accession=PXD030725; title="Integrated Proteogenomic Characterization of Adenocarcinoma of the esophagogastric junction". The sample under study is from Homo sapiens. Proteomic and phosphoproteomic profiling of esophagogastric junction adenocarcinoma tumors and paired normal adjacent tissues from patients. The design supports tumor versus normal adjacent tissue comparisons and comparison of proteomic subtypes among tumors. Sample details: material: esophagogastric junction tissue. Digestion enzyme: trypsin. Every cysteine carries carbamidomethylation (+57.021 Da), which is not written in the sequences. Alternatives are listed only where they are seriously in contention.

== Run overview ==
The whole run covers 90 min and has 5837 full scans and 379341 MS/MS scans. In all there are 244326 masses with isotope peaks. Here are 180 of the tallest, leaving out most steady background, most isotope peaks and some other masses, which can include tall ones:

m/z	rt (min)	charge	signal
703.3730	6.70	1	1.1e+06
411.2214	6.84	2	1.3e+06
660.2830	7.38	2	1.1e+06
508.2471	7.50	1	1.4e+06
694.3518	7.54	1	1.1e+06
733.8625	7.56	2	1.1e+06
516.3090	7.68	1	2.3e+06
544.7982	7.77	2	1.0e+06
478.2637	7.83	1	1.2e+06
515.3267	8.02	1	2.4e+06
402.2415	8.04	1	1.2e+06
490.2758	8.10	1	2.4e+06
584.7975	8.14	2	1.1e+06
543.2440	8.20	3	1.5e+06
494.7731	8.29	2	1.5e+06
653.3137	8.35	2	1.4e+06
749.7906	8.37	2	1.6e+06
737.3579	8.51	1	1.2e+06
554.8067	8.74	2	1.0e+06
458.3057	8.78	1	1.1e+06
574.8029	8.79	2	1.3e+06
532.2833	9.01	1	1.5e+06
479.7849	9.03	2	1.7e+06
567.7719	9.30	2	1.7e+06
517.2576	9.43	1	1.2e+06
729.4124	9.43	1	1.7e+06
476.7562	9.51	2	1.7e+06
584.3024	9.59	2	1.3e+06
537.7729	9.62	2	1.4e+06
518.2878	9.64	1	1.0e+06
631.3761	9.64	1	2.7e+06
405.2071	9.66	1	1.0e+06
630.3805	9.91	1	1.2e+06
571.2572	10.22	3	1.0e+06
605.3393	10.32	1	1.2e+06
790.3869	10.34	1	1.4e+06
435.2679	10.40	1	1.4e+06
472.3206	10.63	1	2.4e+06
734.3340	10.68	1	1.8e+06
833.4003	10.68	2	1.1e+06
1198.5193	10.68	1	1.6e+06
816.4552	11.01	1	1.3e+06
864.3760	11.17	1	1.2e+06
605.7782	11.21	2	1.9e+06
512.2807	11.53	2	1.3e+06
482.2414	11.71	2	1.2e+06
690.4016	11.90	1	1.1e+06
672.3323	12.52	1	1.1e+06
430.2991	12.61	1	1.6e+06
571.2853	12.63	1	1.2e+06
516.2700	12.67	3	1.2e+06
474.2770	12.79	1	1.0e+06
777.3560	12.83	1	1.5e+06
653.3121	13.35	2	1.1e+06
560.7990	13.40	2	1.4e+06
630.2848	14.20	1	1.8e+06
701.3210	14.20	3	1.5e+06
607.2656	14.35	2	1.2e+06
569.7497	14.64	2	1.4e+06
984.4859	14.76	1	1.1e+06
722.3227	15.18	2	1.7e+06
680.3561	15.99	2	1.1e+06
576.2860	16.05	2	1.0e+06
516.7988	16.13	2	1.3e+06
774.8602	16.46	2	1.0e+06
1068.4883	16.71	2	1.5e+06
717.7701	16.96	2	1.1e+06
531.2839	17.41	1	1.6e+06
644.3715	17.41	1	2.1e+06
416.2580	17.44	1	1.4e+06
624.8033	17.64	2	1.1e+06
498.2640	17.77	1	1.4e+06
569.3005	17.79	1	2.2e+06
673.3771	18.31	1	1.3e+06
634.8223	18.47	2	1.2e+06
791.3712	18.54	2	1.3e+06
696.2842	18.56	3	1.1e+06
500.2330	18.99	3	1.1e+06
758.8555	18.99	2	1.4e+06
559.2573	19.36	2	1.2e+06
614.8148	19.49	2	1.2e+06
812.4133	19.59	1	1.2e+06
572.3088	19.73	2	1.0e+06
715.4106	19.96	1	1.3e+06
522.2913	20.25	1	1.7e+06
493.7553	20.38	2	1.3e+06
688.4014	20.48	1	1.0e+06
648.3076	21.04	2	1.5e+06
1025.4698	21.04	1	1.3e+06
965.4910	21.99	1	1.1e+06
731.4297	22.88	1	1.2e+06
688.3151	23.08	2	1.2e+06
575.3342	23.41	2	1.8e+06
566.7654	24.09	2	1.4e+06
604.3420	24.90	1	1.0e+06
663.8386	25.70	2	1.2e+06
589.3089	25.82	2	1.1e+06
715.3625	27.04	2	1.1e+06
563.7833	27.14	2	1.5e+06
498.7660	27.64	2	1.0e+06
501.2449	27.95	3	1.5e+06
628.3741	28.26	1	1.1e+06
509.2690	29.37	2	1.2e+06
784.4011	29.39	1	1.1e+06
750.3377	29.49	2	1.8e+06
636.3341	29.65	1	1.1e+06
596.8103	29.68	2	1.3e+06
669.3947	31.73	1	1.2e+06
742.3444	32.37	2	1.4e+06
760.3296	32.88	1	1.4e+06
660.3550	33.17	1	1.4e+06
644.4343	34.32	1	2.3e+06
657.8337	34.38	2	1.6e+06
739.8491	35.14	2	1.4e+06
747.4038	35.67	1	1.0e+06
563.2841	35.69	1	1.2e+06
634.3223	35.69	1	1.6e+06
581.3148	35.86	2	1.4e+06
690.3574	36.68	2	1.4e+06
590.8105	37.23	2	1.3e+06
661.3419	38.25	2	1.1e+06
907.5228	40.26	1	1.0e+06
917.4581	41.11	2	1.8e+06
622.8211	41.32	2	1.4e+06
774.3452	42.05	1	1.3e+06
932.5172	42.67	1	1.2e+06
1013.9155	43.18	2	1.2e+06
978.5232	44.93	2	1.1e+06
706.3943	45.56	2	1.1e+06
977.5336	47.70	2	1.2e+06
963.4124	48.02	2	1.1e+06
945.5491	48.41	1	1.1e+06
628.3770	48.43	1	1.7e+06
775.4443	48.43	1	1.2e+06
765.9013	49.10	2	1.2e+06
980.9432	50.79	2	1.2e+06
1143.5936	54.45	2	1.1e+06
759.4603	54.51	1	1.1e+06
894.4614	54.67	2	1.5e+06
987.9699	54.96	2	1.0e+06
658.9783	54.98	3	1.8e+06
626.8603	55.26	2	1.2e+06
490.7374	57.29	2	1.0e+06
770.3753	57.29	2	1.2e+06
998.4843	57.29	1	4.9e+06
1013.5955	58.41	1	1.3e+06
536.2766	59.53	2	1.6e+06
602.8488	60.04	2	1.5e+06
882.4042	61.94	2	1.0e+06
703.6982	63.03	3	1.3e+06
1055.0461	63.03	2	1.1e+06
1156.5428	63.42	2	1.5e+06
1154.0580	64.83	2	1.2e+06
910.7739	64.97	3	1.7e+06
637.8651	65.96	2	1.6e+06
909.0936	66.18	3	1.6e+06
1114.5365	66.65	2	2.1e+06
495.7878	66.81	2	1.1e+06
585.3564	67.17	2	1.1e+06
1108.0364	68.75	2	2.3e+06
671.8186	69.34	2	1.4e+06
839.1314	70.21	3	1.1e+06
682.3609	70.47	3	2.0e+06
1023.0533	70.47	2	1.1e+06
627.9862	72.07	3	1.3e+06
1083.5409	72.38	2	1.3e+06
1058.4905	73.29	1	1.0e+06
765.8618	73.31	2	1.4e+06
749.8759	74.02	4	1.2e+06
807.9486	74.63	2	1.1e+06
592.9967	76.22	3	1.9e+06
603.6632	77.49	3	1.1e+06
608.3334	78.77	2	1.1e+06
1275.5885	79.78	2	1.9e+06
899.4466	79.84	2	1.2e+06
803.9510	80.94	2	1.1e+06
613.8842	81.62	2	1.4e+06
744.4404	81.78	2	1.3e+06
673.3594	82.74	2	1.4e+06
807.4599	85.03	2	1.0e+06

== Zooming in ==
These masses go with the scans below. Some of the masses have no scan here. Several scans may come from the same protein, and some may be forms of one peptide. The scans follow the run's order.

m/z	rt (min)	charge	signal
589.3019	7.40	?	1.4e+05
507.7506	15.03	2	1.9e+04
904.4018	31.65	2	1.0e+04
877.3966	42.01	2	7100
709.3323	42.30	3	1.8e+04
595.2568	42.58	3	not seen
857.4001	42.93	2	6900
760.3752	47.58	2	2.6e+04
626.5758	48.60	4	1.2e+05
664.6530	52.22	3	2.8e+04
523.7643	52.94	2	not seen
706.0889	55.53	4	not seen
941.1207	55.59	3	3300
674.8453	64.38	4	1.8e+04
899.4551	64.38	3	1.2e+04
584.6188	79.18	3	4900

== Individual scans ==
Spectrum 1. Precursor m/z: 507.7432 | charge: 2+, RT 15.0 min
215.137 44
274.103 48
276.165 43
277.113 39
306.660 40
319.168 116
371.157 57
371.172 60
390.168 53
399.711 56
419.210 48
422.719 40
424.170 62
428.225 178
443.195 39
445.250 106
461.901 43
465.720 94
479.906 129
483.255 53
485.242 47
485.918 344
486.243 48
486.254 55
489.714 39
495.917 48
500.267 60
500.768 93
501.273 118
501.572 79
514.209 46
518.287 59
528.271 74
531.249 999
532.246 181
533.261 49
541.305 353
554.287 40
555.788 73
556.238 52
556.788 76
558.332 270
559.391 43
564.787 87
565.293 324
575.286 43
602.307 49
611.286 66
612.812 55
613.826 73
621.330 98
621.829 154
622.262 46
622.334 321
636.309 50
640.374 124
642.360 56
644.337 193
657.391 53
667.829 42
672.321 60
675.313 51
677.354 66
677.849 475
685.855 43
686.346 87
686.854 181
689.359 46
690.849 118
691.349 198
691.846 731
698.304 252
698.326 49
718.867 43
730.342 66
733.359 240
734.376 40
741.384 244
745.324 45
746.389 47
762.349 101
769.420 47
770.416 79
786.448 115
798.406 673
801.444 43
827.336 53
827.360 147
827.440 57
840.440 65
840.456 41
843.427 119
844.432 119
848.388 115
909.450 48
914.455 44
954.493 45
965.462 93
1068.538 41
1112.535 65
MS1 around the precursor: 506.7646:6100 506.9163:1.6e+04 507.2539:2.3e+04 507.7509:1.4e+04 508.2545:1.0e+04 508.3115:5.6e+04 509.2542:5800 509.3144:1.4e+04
Interpretation: SEGPLPDSGR 0.99
From: Angiotensin-converting enzyme (ACE, P12821)
Assignments:
531.249 → y5
798.406 → y8
741.384 → y7
644.337 → y6
319.168 → y3
371.157 → b4
399.711 → y8^2
274.103 → b3
909.450 → y9-H2O
Likely interfering peptide: M[Oxidation]ELERPGGNEITR, 3+, precursor 506.58. Ions: y2 276.165, b3 390.168, b5 675.313, y6 689.359, y8 843.427

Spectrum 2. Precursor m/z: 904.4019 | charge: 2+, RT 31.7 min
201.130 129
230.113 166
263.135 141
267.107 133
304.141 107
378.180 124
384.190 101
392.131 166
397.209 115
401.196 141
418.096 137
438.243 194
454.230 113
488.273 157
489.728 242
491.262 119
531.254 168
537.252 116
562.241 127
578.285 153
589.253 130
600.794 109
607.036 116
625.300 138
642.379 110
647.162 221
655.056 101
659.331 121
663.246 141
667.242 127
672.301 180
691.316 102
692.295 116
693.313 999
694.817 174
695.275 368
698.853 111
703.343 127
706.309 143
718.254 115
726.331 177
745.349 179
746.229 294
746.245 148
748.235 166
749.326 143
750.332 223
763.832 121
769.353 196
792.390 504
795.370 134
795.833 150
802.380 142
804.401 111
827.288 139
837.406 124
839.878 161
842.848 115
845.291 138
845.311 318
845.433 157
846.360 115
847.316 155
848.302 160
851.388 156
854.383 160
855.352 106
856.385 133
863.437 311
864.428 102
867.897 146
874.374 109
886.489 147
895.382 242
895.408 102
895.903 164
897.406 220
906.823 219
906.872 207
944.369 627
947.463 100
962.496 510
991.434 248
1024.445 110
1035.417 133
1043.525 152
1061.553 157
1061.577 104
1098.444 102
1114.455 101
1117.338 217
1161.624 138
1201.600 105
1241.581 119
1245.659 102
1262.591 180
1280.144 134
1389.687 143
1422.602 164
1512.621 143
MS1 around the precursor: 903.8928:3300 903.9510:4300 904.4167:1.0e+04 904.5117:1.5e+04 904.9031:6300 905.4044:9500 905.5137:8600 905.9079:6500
Interpretation: EAGYEGPLHQCDIYR 0.90
From: Angiotensin-converting enzyme (ACE, P12821)
Assignments:
991.434 → y7
726.331 → y5
230.113 → a3
895.903 → precursor-NH3^2
839.878 → y14^2
854.383 → y6
795.370 → y13-H2O^2
1241.581 → y10-NH3
1201.600 → y9
895.408 → precursor-H2O^2

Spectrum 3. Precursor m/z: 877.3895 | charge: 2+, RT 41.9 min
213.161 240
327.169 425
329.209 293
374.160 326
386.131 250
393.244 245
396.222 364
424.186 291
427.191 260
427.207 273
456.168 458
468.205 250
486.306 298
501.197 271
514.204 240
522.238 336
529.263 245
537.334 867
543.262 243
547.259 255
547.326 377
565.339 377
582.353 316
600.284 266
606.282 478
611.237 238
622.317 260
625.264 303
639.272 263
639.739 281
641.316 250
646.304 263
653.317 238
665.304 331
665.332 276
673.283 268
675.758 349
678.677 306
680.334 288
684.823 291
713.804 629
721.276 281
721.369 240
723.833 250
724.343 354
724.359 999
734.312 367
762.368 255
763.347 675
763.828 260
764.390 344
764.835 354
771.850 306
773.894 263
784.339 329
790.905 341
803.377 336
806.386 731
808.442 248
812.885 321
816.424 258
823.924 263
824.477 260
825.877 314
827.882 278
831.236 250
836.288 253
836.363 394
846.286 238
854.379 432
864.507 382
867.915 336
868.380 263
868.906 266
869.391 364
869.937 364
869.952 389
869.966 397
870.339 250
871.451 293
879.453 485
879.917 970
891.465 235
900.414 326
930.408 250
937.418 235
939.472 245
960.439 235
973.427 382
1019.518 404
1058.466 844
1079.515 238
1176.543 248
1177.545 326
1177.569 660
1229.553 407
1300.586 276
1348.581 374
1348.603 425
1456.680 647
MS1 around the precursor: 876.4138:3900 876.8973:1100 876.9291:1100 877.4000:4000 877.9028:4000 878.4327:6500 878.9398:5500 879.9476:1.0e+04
Interpretation: EVVCHASAWDFYNR 0.90
From: Angiotensin-converting enzyme (ACE, P12821)
Assignments:
1058.466 → y8
763.347 → y12^2
713.804 → y11^2
854.379 → b8
836.363 → b8-H2O
900.414 → y6
812.885 → y13^2
625.264 → b5
868.380 → precursor-H2O^2

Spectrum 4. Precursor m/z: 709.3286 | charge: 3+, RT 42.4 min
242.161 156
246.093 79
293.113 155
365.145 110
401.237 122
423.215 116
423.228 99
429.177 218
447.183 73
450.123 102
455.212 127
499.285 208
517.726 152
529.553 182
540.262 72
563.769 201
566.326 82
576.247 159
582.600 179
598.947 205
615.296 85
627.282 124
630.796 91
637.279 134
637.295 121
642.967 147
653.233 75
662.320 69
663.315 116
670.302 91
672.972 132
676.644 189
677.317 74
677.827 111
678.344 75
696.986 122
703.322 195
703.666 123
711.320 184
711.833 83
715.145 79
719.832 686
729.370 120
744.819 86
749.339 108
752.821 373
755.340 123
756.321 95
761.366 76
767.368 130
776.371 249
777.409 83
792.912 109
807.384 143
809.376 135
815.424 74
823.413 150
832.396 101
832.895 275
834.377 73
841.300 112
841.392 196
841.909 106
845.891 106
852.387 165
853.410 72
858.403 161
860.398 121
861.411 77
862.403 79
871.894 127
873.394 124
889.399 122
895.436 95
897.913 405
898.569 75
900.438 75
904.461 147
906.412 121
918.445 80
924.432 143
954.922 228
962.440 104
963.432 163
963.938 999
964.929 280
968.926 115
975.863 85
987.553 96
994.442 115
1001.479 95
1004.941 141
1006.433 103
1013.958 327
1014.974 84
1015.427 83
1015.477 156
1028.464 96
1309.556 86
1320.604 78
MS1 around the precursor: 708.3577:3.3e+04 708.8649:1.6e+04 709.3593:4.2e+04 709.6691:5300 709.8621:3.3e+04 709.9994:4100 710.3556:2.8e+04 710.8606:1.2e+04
Interpretation: VTMDQLSTVHHEMGHIQY 0.99
From: Angiotensin-converting enzyme (ACE, P12821)
Assignments:
963.938 → b17-H2O^2
719.832 → y12^2
897.913 → y15^2
1013.958 → y17^2
776.371 → y13^2
954.922 → y16-NH3^2
429.177 → b4-H2O
598.947 → y15^3
703.322 → precursor-H2O^3
711.320 → y12-NH3^2
852.387 → b15^2
963.432 → y16^2
858.403 → b8-H2O
576.247 → y9^2
293.113 → y2-NH3
1004.941 → y17-H2O^2
767.368 → y13-H2O^2
703.666 → precursor-NH3^3
755.340 → b13^2
401.237 → internal LSTV
889.399 → y15-NH3^2
423.228 → y3
447.183 → b4

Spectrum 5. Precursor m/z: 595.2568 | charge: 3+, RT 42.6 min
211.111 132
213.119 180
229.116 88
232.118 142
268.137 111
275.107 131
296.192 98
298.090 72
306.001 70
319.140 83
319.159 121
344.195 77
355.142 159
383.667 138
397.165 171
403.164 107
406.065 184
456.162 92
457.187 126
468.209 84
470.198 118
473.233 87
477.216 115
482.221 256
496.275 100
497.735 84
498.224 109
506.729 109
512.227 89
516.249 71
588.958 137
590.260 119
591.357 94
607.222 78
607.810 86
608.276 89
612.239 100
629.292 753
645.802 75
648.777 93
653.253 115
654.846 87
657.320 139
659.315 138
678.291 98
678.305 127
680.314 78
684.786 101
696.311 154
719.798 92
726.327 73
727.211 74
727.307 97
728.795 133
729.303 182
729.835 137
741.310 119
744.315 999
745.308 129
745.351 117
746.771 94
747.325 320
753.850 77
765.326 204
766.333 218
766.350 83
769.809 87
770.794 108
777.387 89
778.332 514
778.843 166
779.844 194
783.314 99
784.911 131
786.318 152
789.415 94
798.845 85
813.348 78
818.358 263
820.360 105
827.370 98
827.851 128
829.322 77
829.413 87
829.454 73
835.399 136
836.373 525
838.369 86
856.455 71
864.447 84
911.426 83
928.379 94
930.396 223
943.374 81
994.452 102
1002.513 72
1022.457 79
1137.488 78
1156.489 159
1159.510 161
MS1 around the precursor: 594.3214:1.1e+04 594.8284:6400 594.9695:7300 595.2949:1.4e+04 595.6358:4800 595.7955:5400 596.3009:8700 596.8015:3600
Interpretation: EVVCHASAWDFYN[Deamidated]GK 0.95
From: Angiotensin-converting enzyme (ACE, P12821)
Assignments:
744.315 → y6
629.292 → y5
836.373 → b8-H2O
778.332 → y13^2
482.221 → y4
930.396 → y7
765.326 → b7-H2O
729.303 → y12^2 13C
397.165 → internal VCH
1159.510 → y10
696.311 → b6
728.795 → y12^2
678.305 → b6-H2O
457.187 → y7-NH3^2
319.159 → y3
470.198 → b4-H2O
612.239 → internal WDFY
648.777 → y11^2
456.162 → internal CHAS
719.798 → y12-H2O^2
229.116 → b2
769.809 → y13-NH3^2
1022.457 → b9-H2O
1137.488 → b10-H2O

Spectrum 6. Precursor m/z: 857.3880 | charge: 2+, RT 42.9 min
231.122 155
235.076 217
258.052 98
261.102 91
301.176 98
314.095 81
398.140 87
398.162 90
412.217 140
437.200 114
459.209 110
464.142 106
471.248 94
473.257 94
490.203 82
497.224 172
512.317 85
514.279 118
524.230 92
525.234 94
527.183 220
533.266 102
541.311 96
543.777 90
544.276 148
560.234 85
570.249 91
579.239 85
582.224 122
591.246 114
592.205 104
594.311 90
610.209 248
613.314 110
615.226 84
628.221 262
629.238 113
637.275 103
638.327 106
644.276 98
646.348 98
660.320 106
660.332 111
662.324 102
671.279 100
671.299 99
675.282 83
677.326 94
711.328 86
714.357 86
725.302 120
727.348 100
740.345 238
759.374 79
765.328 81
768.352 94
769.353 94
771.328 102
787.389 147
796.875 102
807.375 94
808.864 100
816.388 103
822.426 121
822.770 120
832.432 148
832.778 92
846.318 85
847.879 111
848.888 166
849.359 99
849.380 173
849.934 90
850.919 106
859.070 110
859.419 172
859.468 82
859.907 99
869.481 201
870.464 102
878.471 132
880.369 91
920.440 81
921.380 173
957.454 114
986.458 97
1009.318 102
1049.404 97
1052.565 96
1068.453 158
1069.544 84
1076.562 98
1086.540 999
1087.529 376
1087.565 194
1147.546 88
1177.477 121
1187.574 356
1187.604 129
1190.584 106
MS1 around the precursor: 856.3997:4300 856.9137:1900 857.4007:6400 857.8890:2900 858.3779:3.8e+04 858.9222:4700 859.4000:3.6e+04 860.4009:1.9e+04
Interpretation: SM[Oxidation]YETPSLEQDLER 0.90
From: Angiotensin-converting enzyme (ACE, P12821)
Assignments:
1086.540 → y9
527.183 → b4
235.076 → b2
1187.604 → y10
660.332 → y5
543.777 → y9^2
398.140 → b3

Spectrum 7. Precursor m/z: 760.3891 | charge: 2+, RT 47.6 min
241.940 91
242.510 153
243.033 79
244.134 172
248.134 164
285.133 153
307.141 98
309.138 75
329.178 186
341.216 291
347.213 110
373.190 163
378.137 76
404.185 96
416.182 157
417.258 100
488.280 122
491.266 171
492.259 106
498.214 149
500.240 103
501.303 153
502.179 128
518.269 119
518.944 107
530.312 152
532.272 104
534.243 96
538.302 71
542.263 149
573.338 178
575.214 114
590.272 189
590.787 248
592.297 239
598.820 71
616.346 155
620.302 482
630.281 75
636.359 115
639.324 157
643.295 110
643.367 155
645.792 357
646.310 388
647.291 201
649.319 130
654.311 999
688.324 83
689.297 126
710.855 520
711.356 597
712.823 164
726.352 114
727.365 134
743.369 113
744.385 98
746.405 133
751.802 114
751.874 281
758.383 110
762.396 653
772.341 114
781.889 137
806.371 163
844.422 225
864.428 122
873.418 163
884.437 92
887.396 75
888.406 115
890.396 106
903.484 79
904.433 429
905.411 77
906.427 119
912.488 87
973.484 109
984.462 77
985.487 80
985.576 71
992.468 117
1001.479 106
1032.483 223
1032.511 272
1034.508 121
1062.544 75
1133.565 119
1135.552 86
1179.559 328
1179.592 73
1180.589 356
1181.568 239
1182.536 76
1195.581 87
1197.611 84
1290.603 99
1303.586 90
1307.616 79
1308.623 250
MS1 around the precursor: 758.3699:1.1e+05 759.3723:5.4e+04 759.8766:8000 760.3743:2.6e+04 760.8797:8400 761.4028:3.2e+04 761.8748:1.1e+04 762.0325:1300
Interpretation: VLQFQFHEALCK 0.99
From: Angiotensin-converting enzyme (ACE, P12821)
Assignments:
654.311 → y10^2
711.356 → y11^2 13C
710.855 → y11^2
620.302 → y5
904.433 → y7
645.792 → y10-NH3^2
1179.559 → y9
341.216 → b3
751.874 → precursor-NH3^2
1032.483 → y8
491.266 → y4
616.346 → b5
542.263 → b9-NH3^2
488.280 → b4
1290.603 → y10-NH3
307.141 → y2
1307.616 → y10
887.396 → y7-NH3
598.820 → b10-NH3^2

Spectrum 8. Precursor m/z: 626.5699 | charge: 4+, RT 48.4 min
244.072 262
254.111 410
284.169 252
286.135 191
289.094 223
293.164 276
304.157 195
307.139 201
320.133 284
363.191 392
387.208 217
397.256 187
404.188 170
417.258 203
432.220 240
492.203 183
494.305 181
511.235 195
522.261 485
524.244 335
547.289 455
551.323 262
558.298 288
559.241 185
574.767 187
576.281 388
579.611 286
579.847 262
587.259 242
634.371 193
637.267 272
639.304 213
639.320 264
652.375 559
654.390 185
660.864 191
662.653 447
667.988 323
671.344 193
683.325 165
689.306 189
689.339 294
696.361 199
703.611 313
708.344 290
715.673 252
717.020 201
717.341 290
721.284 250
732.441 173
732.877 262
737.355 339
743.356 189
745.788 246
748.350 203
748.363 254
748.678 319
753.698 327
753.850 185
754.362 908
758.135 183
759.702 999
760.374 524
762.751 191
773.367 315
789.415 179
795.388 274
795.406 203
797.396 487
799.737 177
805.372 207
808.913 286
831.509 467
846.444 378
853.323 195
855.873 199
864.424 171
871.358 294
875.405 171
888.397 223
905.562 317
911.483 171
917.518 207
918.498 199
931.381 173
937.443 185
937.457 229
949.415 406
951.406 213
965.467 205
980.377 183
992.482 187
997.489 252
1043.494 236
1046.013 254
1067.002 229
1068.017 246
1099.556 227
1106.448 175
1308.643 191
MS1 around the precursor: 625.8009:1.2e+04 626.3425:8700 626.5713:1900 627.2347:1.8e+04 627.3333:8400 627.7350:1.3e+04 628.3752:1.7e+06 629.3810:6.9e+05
Interpretation: IIQFQFHEALCQAAGHTGPLHK 0.99
From: Angiotensin-converting enzyme (ACE, P12821)
Assignments:
759.702 → y20^3
652.375 → y6
797.396 → y21^3
522.261 → b8^2
576.281 → y16^3
846.444 → y8
667.988 → y18^3
795.388 → y15^2
551.323 → y5
284.169 → y2
937.457 → y17^2
1099.556 → y11-NH3
717.020 → y19^3
634.371 → y6-H2O
397.256 → y3
992.482 → y18-H2O^2
494.305 → y4
789.415 → y7
404.188 → internal QFQ

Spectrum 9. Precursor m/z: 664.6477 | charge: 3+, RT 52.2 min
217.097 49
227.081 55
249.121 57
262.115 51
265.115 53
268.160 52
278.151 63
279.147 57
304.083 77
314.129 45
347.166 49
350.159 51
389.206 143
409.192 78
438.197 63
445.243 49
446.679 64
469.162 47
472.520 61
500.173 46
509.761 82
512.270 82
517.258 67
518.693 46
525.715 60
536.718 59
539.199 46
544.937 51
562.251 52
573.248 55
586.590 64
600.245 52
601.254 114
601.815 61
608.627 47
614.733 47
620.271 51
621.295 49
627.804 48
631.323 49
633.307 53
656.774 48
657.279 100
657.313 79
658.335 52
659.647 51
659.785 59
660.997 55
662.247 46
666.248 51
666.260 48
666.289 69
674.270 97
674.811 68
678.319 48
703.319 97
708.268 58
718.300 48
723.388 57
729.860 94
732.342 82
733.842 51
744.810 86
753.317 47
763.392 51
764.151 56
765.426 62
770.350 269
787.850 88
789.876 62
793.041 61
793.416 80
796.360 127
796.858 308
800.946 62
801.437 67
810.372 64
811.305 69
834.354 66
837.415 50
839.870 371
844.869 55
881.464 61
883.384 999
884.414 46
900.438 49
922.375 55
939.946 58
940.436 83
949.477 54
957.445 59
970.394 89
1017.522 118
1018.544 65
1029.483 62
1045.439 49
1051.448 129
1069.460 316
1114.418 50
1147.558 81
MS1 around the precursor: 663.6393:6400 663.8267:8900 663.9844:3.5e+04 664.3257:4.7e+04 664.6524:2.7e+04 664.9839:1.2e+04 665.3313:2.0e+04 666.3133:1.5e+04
Interpretation: LLSSEGGSDEHDINFLMK 0.99
From: Angiotensin-converting enzyme (ACE, P12821)
Assignments:
883.384 → y16^2
839.870 → y15^2
796.360 → y14^2
1017.522 → y8
703.319 → y12^2
787.850 → y14-NH3^2
512.270 → b5-H2O
666.289 → y11-NH3^2
674.811 → y11^2
278.151 → y2
765.426 → y6
939.946 → y17^2

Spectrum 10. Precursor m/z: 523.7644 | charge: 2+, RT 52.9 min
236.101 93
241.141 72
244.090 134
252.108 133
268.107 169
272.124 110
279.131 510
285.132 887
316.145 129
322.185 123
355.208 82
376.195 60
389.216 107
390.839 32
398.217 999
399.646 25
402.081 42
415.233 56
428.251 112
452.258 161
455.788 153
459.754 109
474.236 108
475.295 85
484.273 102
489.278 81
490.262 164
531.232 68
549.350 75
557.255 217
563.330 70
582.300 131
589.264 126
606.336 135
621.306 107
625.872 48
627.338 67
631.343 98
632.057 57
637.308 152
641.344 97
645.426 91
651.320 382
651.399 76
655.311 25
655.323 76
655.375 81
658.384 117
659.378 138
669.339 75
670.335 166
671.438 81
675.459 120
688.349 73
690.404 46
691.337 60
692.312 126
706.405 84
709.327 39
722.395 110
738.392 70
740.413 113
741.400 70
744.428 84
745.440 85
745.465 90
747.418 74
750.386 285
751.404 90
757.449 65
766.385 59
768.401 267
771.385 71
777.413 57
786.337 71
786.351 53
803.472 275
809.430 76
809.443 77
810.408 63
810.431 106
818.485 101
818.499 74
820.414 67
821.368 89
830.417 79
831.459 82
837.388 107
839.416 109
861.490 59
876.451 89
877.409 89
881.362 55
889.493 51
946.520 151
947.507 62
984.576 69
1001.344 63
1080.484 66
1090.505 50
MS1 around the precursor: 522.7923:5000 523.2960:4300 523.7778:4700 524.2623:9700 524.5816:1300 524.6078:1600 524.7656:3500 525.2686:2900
Interpretation: FHIPSSVPY 0.98
From: Angiotensin-converting enzyme (ACE, P12821)
Assignments:
398.217 → b3
285.132 → b2
279.131 → y2
651.320 → b6-H2O
750.386 → b7-H2O
768.401 → b7
582.300 → b5
272.124 → internal PSS
669.339 → b6

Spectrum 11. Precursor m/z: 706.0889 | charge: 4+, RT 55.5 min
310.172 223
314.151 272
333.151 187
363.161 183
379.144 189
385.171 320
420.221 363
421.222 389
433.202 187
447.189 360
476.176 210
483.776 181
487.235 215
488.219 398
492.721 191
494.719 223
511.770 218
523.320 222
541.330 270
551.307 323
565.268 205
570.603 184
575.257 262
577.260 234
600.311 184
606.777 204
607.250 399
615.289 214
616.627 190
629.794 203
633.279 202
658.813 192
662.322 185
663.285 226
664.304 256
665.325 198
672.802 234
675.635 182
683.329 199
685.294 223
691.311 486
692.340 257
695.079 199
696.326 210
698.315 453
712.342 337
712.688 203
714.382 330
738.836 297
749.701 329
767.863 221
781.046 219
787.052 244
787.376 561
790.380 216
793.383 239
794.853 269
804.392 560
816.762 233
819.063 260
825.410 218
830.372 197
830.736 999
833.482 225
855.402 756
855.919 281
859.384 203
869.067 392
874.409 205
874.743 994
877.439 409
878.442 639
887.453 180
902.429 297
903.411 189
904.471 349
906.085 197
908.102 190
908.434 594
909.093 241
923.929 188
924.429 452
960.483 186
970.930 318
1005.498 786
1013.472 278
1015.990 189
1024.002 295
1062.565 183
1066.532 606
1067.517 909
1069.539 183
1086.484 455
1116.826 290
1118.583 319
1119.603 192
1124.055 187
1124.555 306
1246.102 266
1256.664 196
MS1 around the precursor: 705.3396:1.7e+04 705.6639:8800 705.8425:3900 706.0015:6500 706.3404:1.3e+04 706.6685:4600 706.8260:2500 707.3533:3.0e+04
Compared with scan 4, the neutral mass is about 695.36 Da heavier. Shared peaks include scan 4's b4. Shifted by that mass, divided by the ion's charge: that scan's y3 to 1118.583 (y8 here), y9^2 to 923.929 (y14^2 here), y12^2 to 1067.517 (y17^2 here), y13^2 to 1124.055 (y18^2 here), y15^3 to 830.736 (y20^3 here).
Interpretation: VTMDQLSTVHHEMGHIQYYLQYK 0.99
From: Angiotensin-converting enzyme (ACE, P12821)
Assignments:
830.736 → y20^3
1067.517 → y17^2
1005.498 → y7
855.402 → y13^2
908.434 → y22^3 13C
877.439 → y6
488.219 → internal MDQL
420.221 → y3-H2O
447.189 → b4
714.382 → y5
749.701 → y18^3
1118.583 → y8
1124.555 → y18^2 13C
1024.002 → y16^2
314.151 → b3-H2O
575.257 → b5
310.172 → y2
476.176 → internal TMDQ
874.409 → y21^3
859.384 → b8-NH3
908.102 → y22^3
923.929 → y14^2
1124.055 → y18^2
570.603 → y13^3

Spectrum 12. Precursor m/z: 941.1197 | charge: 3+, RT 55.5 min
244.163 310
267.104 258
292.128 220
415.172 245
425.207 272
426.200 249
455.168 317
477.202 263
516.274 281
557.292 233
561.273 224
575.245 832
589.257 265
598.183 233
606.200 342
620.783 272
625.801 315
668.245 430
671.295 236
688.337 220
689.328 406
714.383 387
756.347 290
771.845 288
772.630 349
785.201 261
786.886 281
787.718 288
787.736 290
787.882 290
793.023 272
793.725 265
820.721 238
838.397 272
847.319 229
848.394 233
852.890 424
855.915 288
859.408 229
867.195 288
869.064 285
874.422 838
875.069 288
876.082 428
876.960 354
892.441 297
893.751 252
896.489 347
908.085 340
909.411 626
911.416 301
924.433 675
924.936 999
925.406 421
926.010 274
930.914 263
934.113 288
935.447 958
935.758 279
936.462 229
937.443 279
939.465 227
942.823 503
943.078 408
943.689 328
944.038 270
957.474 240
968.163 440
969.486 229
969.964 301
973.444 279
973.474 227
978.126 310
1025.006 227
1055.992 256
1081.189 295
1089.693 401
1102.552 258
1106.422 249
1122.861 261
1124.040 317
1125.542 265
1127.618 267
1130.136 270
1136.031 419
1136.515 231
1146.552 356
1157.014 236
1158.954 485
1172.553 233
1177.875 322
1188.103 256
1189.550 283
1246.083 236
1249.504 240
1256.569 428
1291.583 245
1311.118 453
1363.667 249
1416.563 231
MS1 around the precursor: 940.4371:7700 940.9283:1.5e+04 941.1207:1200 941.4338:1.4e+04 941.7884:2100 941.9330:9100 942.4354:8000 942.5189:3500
The same neutral mass as scan 11, in a different charge state and at about the same time. Recurring here: scan 11's b5, y5 and y18^2.
Interpretation: VTMDQLSTVHHEMGHIQYYLQYK 0.90
From: Angiotensin-converting enzyme (ACE, P12821)
Assignments:
935.447 → precursor-NH3^3
575.245 → b5
1311.118 → y21^2
1256.569 → b21^2
1136.031 → b19^2
714.383 → y5
1124.040 → y18^2
786.886 → y12^2
1188.103 → y19^2
957.474 → b9-H2O
671.295 → b6-NH3
973.474 → y15^2
688.337 → b6

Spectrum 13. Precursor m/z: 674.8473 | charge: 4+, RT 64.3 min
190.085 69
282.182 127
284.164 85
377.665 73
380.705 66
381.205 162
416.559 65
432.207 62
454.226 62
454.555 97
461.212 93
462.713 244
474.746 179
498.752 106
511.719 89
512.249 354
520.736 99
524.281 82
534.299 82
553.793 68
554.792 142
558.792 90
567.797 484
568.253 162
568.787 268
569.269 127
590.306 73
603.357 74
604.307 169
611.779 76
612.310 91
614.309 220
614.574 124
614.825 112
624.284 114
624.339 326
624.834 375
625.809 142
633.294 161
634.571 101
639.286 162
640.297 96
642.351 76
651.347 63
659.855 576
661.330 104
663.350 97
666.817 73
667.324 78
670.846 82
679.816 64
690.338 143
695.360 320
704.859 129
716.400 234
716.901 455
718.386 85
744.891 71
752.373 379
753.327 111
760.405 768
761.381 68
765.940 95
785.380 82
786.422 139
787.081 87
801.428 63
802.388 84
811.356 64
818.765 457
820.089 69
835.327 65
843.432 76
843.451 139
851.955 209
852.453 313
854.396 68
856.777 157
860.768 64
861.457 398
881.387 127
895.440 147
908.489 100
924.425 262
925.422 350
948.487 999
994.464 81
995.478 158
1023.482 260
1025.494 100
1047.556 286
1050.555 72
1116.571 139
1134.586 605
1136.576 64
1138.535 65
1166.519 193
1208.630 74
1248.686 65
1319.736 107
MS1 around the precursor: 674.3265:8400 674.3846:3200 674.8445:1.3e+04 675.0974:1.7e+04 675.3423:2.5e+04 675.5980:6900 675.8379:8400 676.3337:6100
Interpretation: GANPGFHEAIGDVLALSVSTPEHLHK 0.99
From: Angiotensin-converting enzyme (ACE, P12821)
Assignments:
948.487 → y8
760.405 → y6
1134.586 → y10
659.855 → y12^2
567.797 → y10^2
818.765 → y23^3
861.457 → y7
624.339 → y11^2
852.453 → y16^2 13C
1047.556 → y9
716.400 → y13^2
851.955 → y16^2
1166.519 → b12
474.746 → y8^2
639.286 → internal PGFHEA
568.253 → internal PGFHE
633.294 → b13^2
856.777 → y24^3
786.422 → y22^3
843.451 → y7-H2O
1116.571 → y10-H2O
881.387 → b9
624.284 → b13-H2O^2
908.489 → y17^2
663.350 → y5
765.940 → y14^2
558.792 → y10-H2O^2
718.386 → y20^3
524.281 → y9^2
994.464 → b10
380.705 → y6^2
416.559 → y11^3
651.347 → y12-NH3^2

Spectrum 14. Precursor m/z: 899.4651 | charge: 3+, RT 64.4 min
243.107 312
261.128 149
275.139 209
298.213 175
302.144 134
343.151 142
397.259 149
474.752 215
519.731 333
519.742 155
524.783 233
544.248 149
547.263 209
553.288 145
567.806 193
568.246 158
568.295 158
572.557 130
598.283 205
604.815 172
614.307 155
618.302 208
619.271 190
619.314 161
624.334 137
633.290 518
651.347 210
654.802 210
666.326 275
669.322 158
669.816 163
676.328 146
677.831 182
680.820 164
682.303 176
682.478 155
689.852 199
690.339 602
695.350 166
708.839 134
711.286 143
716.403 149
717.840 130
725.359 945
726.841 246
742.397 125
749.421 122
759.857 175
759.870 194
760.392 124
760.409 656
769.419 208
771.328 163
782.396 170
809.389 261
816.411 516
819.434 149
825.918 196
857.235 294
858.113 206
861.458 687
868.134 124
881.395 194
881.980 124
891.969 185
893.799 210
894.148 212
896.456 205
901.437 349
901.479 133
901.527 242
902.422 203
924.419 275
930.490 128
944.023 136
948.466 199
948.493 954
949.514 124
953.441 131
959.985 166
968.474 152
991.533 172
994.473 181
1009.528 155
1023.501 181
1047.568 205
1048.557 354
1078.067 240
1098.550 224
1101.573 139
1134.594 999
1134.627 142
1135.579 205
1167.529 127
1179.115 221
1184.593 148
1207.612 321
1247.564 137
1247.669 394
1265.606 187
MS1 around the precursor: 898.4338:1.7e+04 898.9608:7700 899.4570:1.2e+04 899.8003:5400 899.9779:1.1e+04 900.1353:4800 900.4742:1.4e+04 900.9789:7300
The same neutral mass as scan 13, at another charge and at about the same time. Recurring here: that scan's y7, y8, y8^2, y9, y10, y10^2, y11^2 and y13^2.
Interpretation: GANPGFHEAIGDVLALSVSTPEHLHK 0.99
From: Angiotensin-converting enzyme (ACE, P12821)
Assignments:
1134.594 → y10
948.493 → y8
725.359 → b15^2
861.458 → y7
760.409 → y6
633.290 → b13^2
816.411 → b17-H2O^2
1247.669 → y11
243.107 → b3
1179.115 → y22^2
474.752 → y8^2
651.347 → y12-NH3^2
893.799 → precursor-NH3^3
1047.568 → y9
689.852 → b14^2
881.395 → b9
567.806 → y10^2
1265.606 → b13
994.473 → b10
298.213 → internal LAL
959.985 → b20-H2O^2
614.307 → internal PEHLH
397.259 → y3
544.248 → b6
716.403 → y13^2
624.334 → y11^2
1247.564 → b13-H2O
944.023 → y18^2
930.490 → y8-H2O
742.397 → y6-H2O

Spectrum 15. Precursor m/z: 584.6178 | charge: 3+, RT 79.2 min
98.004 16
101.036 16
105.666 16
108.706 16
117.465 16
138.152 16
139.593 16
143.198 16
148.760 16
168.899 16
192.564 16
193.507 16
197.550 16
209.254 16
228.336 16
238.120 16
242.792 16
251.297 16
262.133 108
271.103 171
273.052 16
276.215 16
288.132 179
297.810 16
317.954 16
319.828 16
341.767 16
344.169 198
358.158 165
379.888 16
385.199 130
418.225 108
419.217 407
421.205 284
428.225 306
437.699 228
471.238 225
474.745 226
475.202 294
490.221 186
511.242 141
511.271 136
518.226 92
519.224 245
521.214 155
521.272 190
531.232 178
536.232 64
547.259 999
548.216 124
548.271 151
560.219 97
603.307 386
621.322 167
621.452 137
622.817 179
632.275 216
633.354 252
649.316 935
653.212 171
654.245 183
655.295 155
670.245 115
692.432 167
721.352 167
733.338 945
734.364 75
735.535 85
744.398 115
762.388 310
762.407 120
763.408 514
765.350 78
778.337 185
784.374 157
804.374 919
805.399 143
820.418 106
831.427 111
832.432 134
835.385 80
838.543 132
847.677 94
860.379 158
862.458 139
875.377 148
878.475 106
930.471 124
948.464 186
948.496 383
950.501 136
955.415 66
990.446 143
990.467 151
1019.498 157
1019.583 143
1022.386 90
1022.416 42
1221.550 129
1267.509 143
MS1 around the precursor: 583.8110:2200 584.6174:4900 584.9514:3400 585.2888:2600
Interpretation: KYEDLLWAWEGWR 0.99
From: Angiotensin-converting enzyme (ACE, P12821)
Assignments:
547.259 → y4
733.338 → y5
649.316 → b5
804.374 → y6
603.307 → b9^2
948.496 → b7
421.205 → b3
474.745 → b7^2
344.169 → y2-NH3
621.322 → a5
358.158 → internal EDL
990.467 → y7
930.471 → b7-H2O
762.407 → b6
744.398 → b6-H2O
418.225 → y3
518.226 → b4-H2O
536.232 → b4

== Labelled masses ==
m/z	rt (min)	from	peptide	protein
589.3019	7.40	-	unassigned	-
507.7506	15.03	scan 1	SEGPLPDSGR	ACE
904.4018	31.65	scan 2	EAGYEGPLHQCDIYR	ACE
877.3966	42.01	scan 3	EVVCHASAWDFYNR	ACE
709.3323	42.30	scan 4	VTMDQLSTVHHEMGHIQY	ACE
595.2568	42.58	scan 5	EVVCHASAWDFYN[Deamidated]GK	ACE
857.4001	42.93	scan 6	SM[Oxidation]YETPSLEQDLER	ACE
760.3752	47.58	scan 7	VLQFQFHEALCK	ACE
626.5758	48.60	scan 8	IIQFQFHEALCQAAGHTGPLHK	ACE
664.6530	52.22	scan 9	LLSSEGGSDEHDINFLMK	ACE
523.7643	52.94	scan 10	FHIPSSVPY	ACE
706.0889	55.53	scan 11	VTMDQLSTVHHEMGHIQYYLQYK	ACE
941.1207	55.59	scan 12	VTMDQLSTVHHEMGHIQYYLQYK	ACE
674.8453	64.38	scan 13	GANPGFHEAIGDVLALSVSTPEHLHK	ACE
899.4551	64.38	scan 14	GANPGFHEAIGDVLALSVSTPEHLHK	ACE
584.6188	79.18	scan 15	KYEDLLWAWEGWR	ACE

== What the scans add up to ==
- Scans 1, 2, 3, 4, 5, 6, 7, 8, 9, 10, 11, 12, 13, 14 and 15: 13 peptides of Angiotensin-converting enzyme (ACE, P12821). These scans cover residues 356-369, 380-402, 411-436, 535-561, 779-791, 827-840, 954-968, 1037-1054, 1117-1125, 1133-1154 and 1233-1242 of its 1306 residues.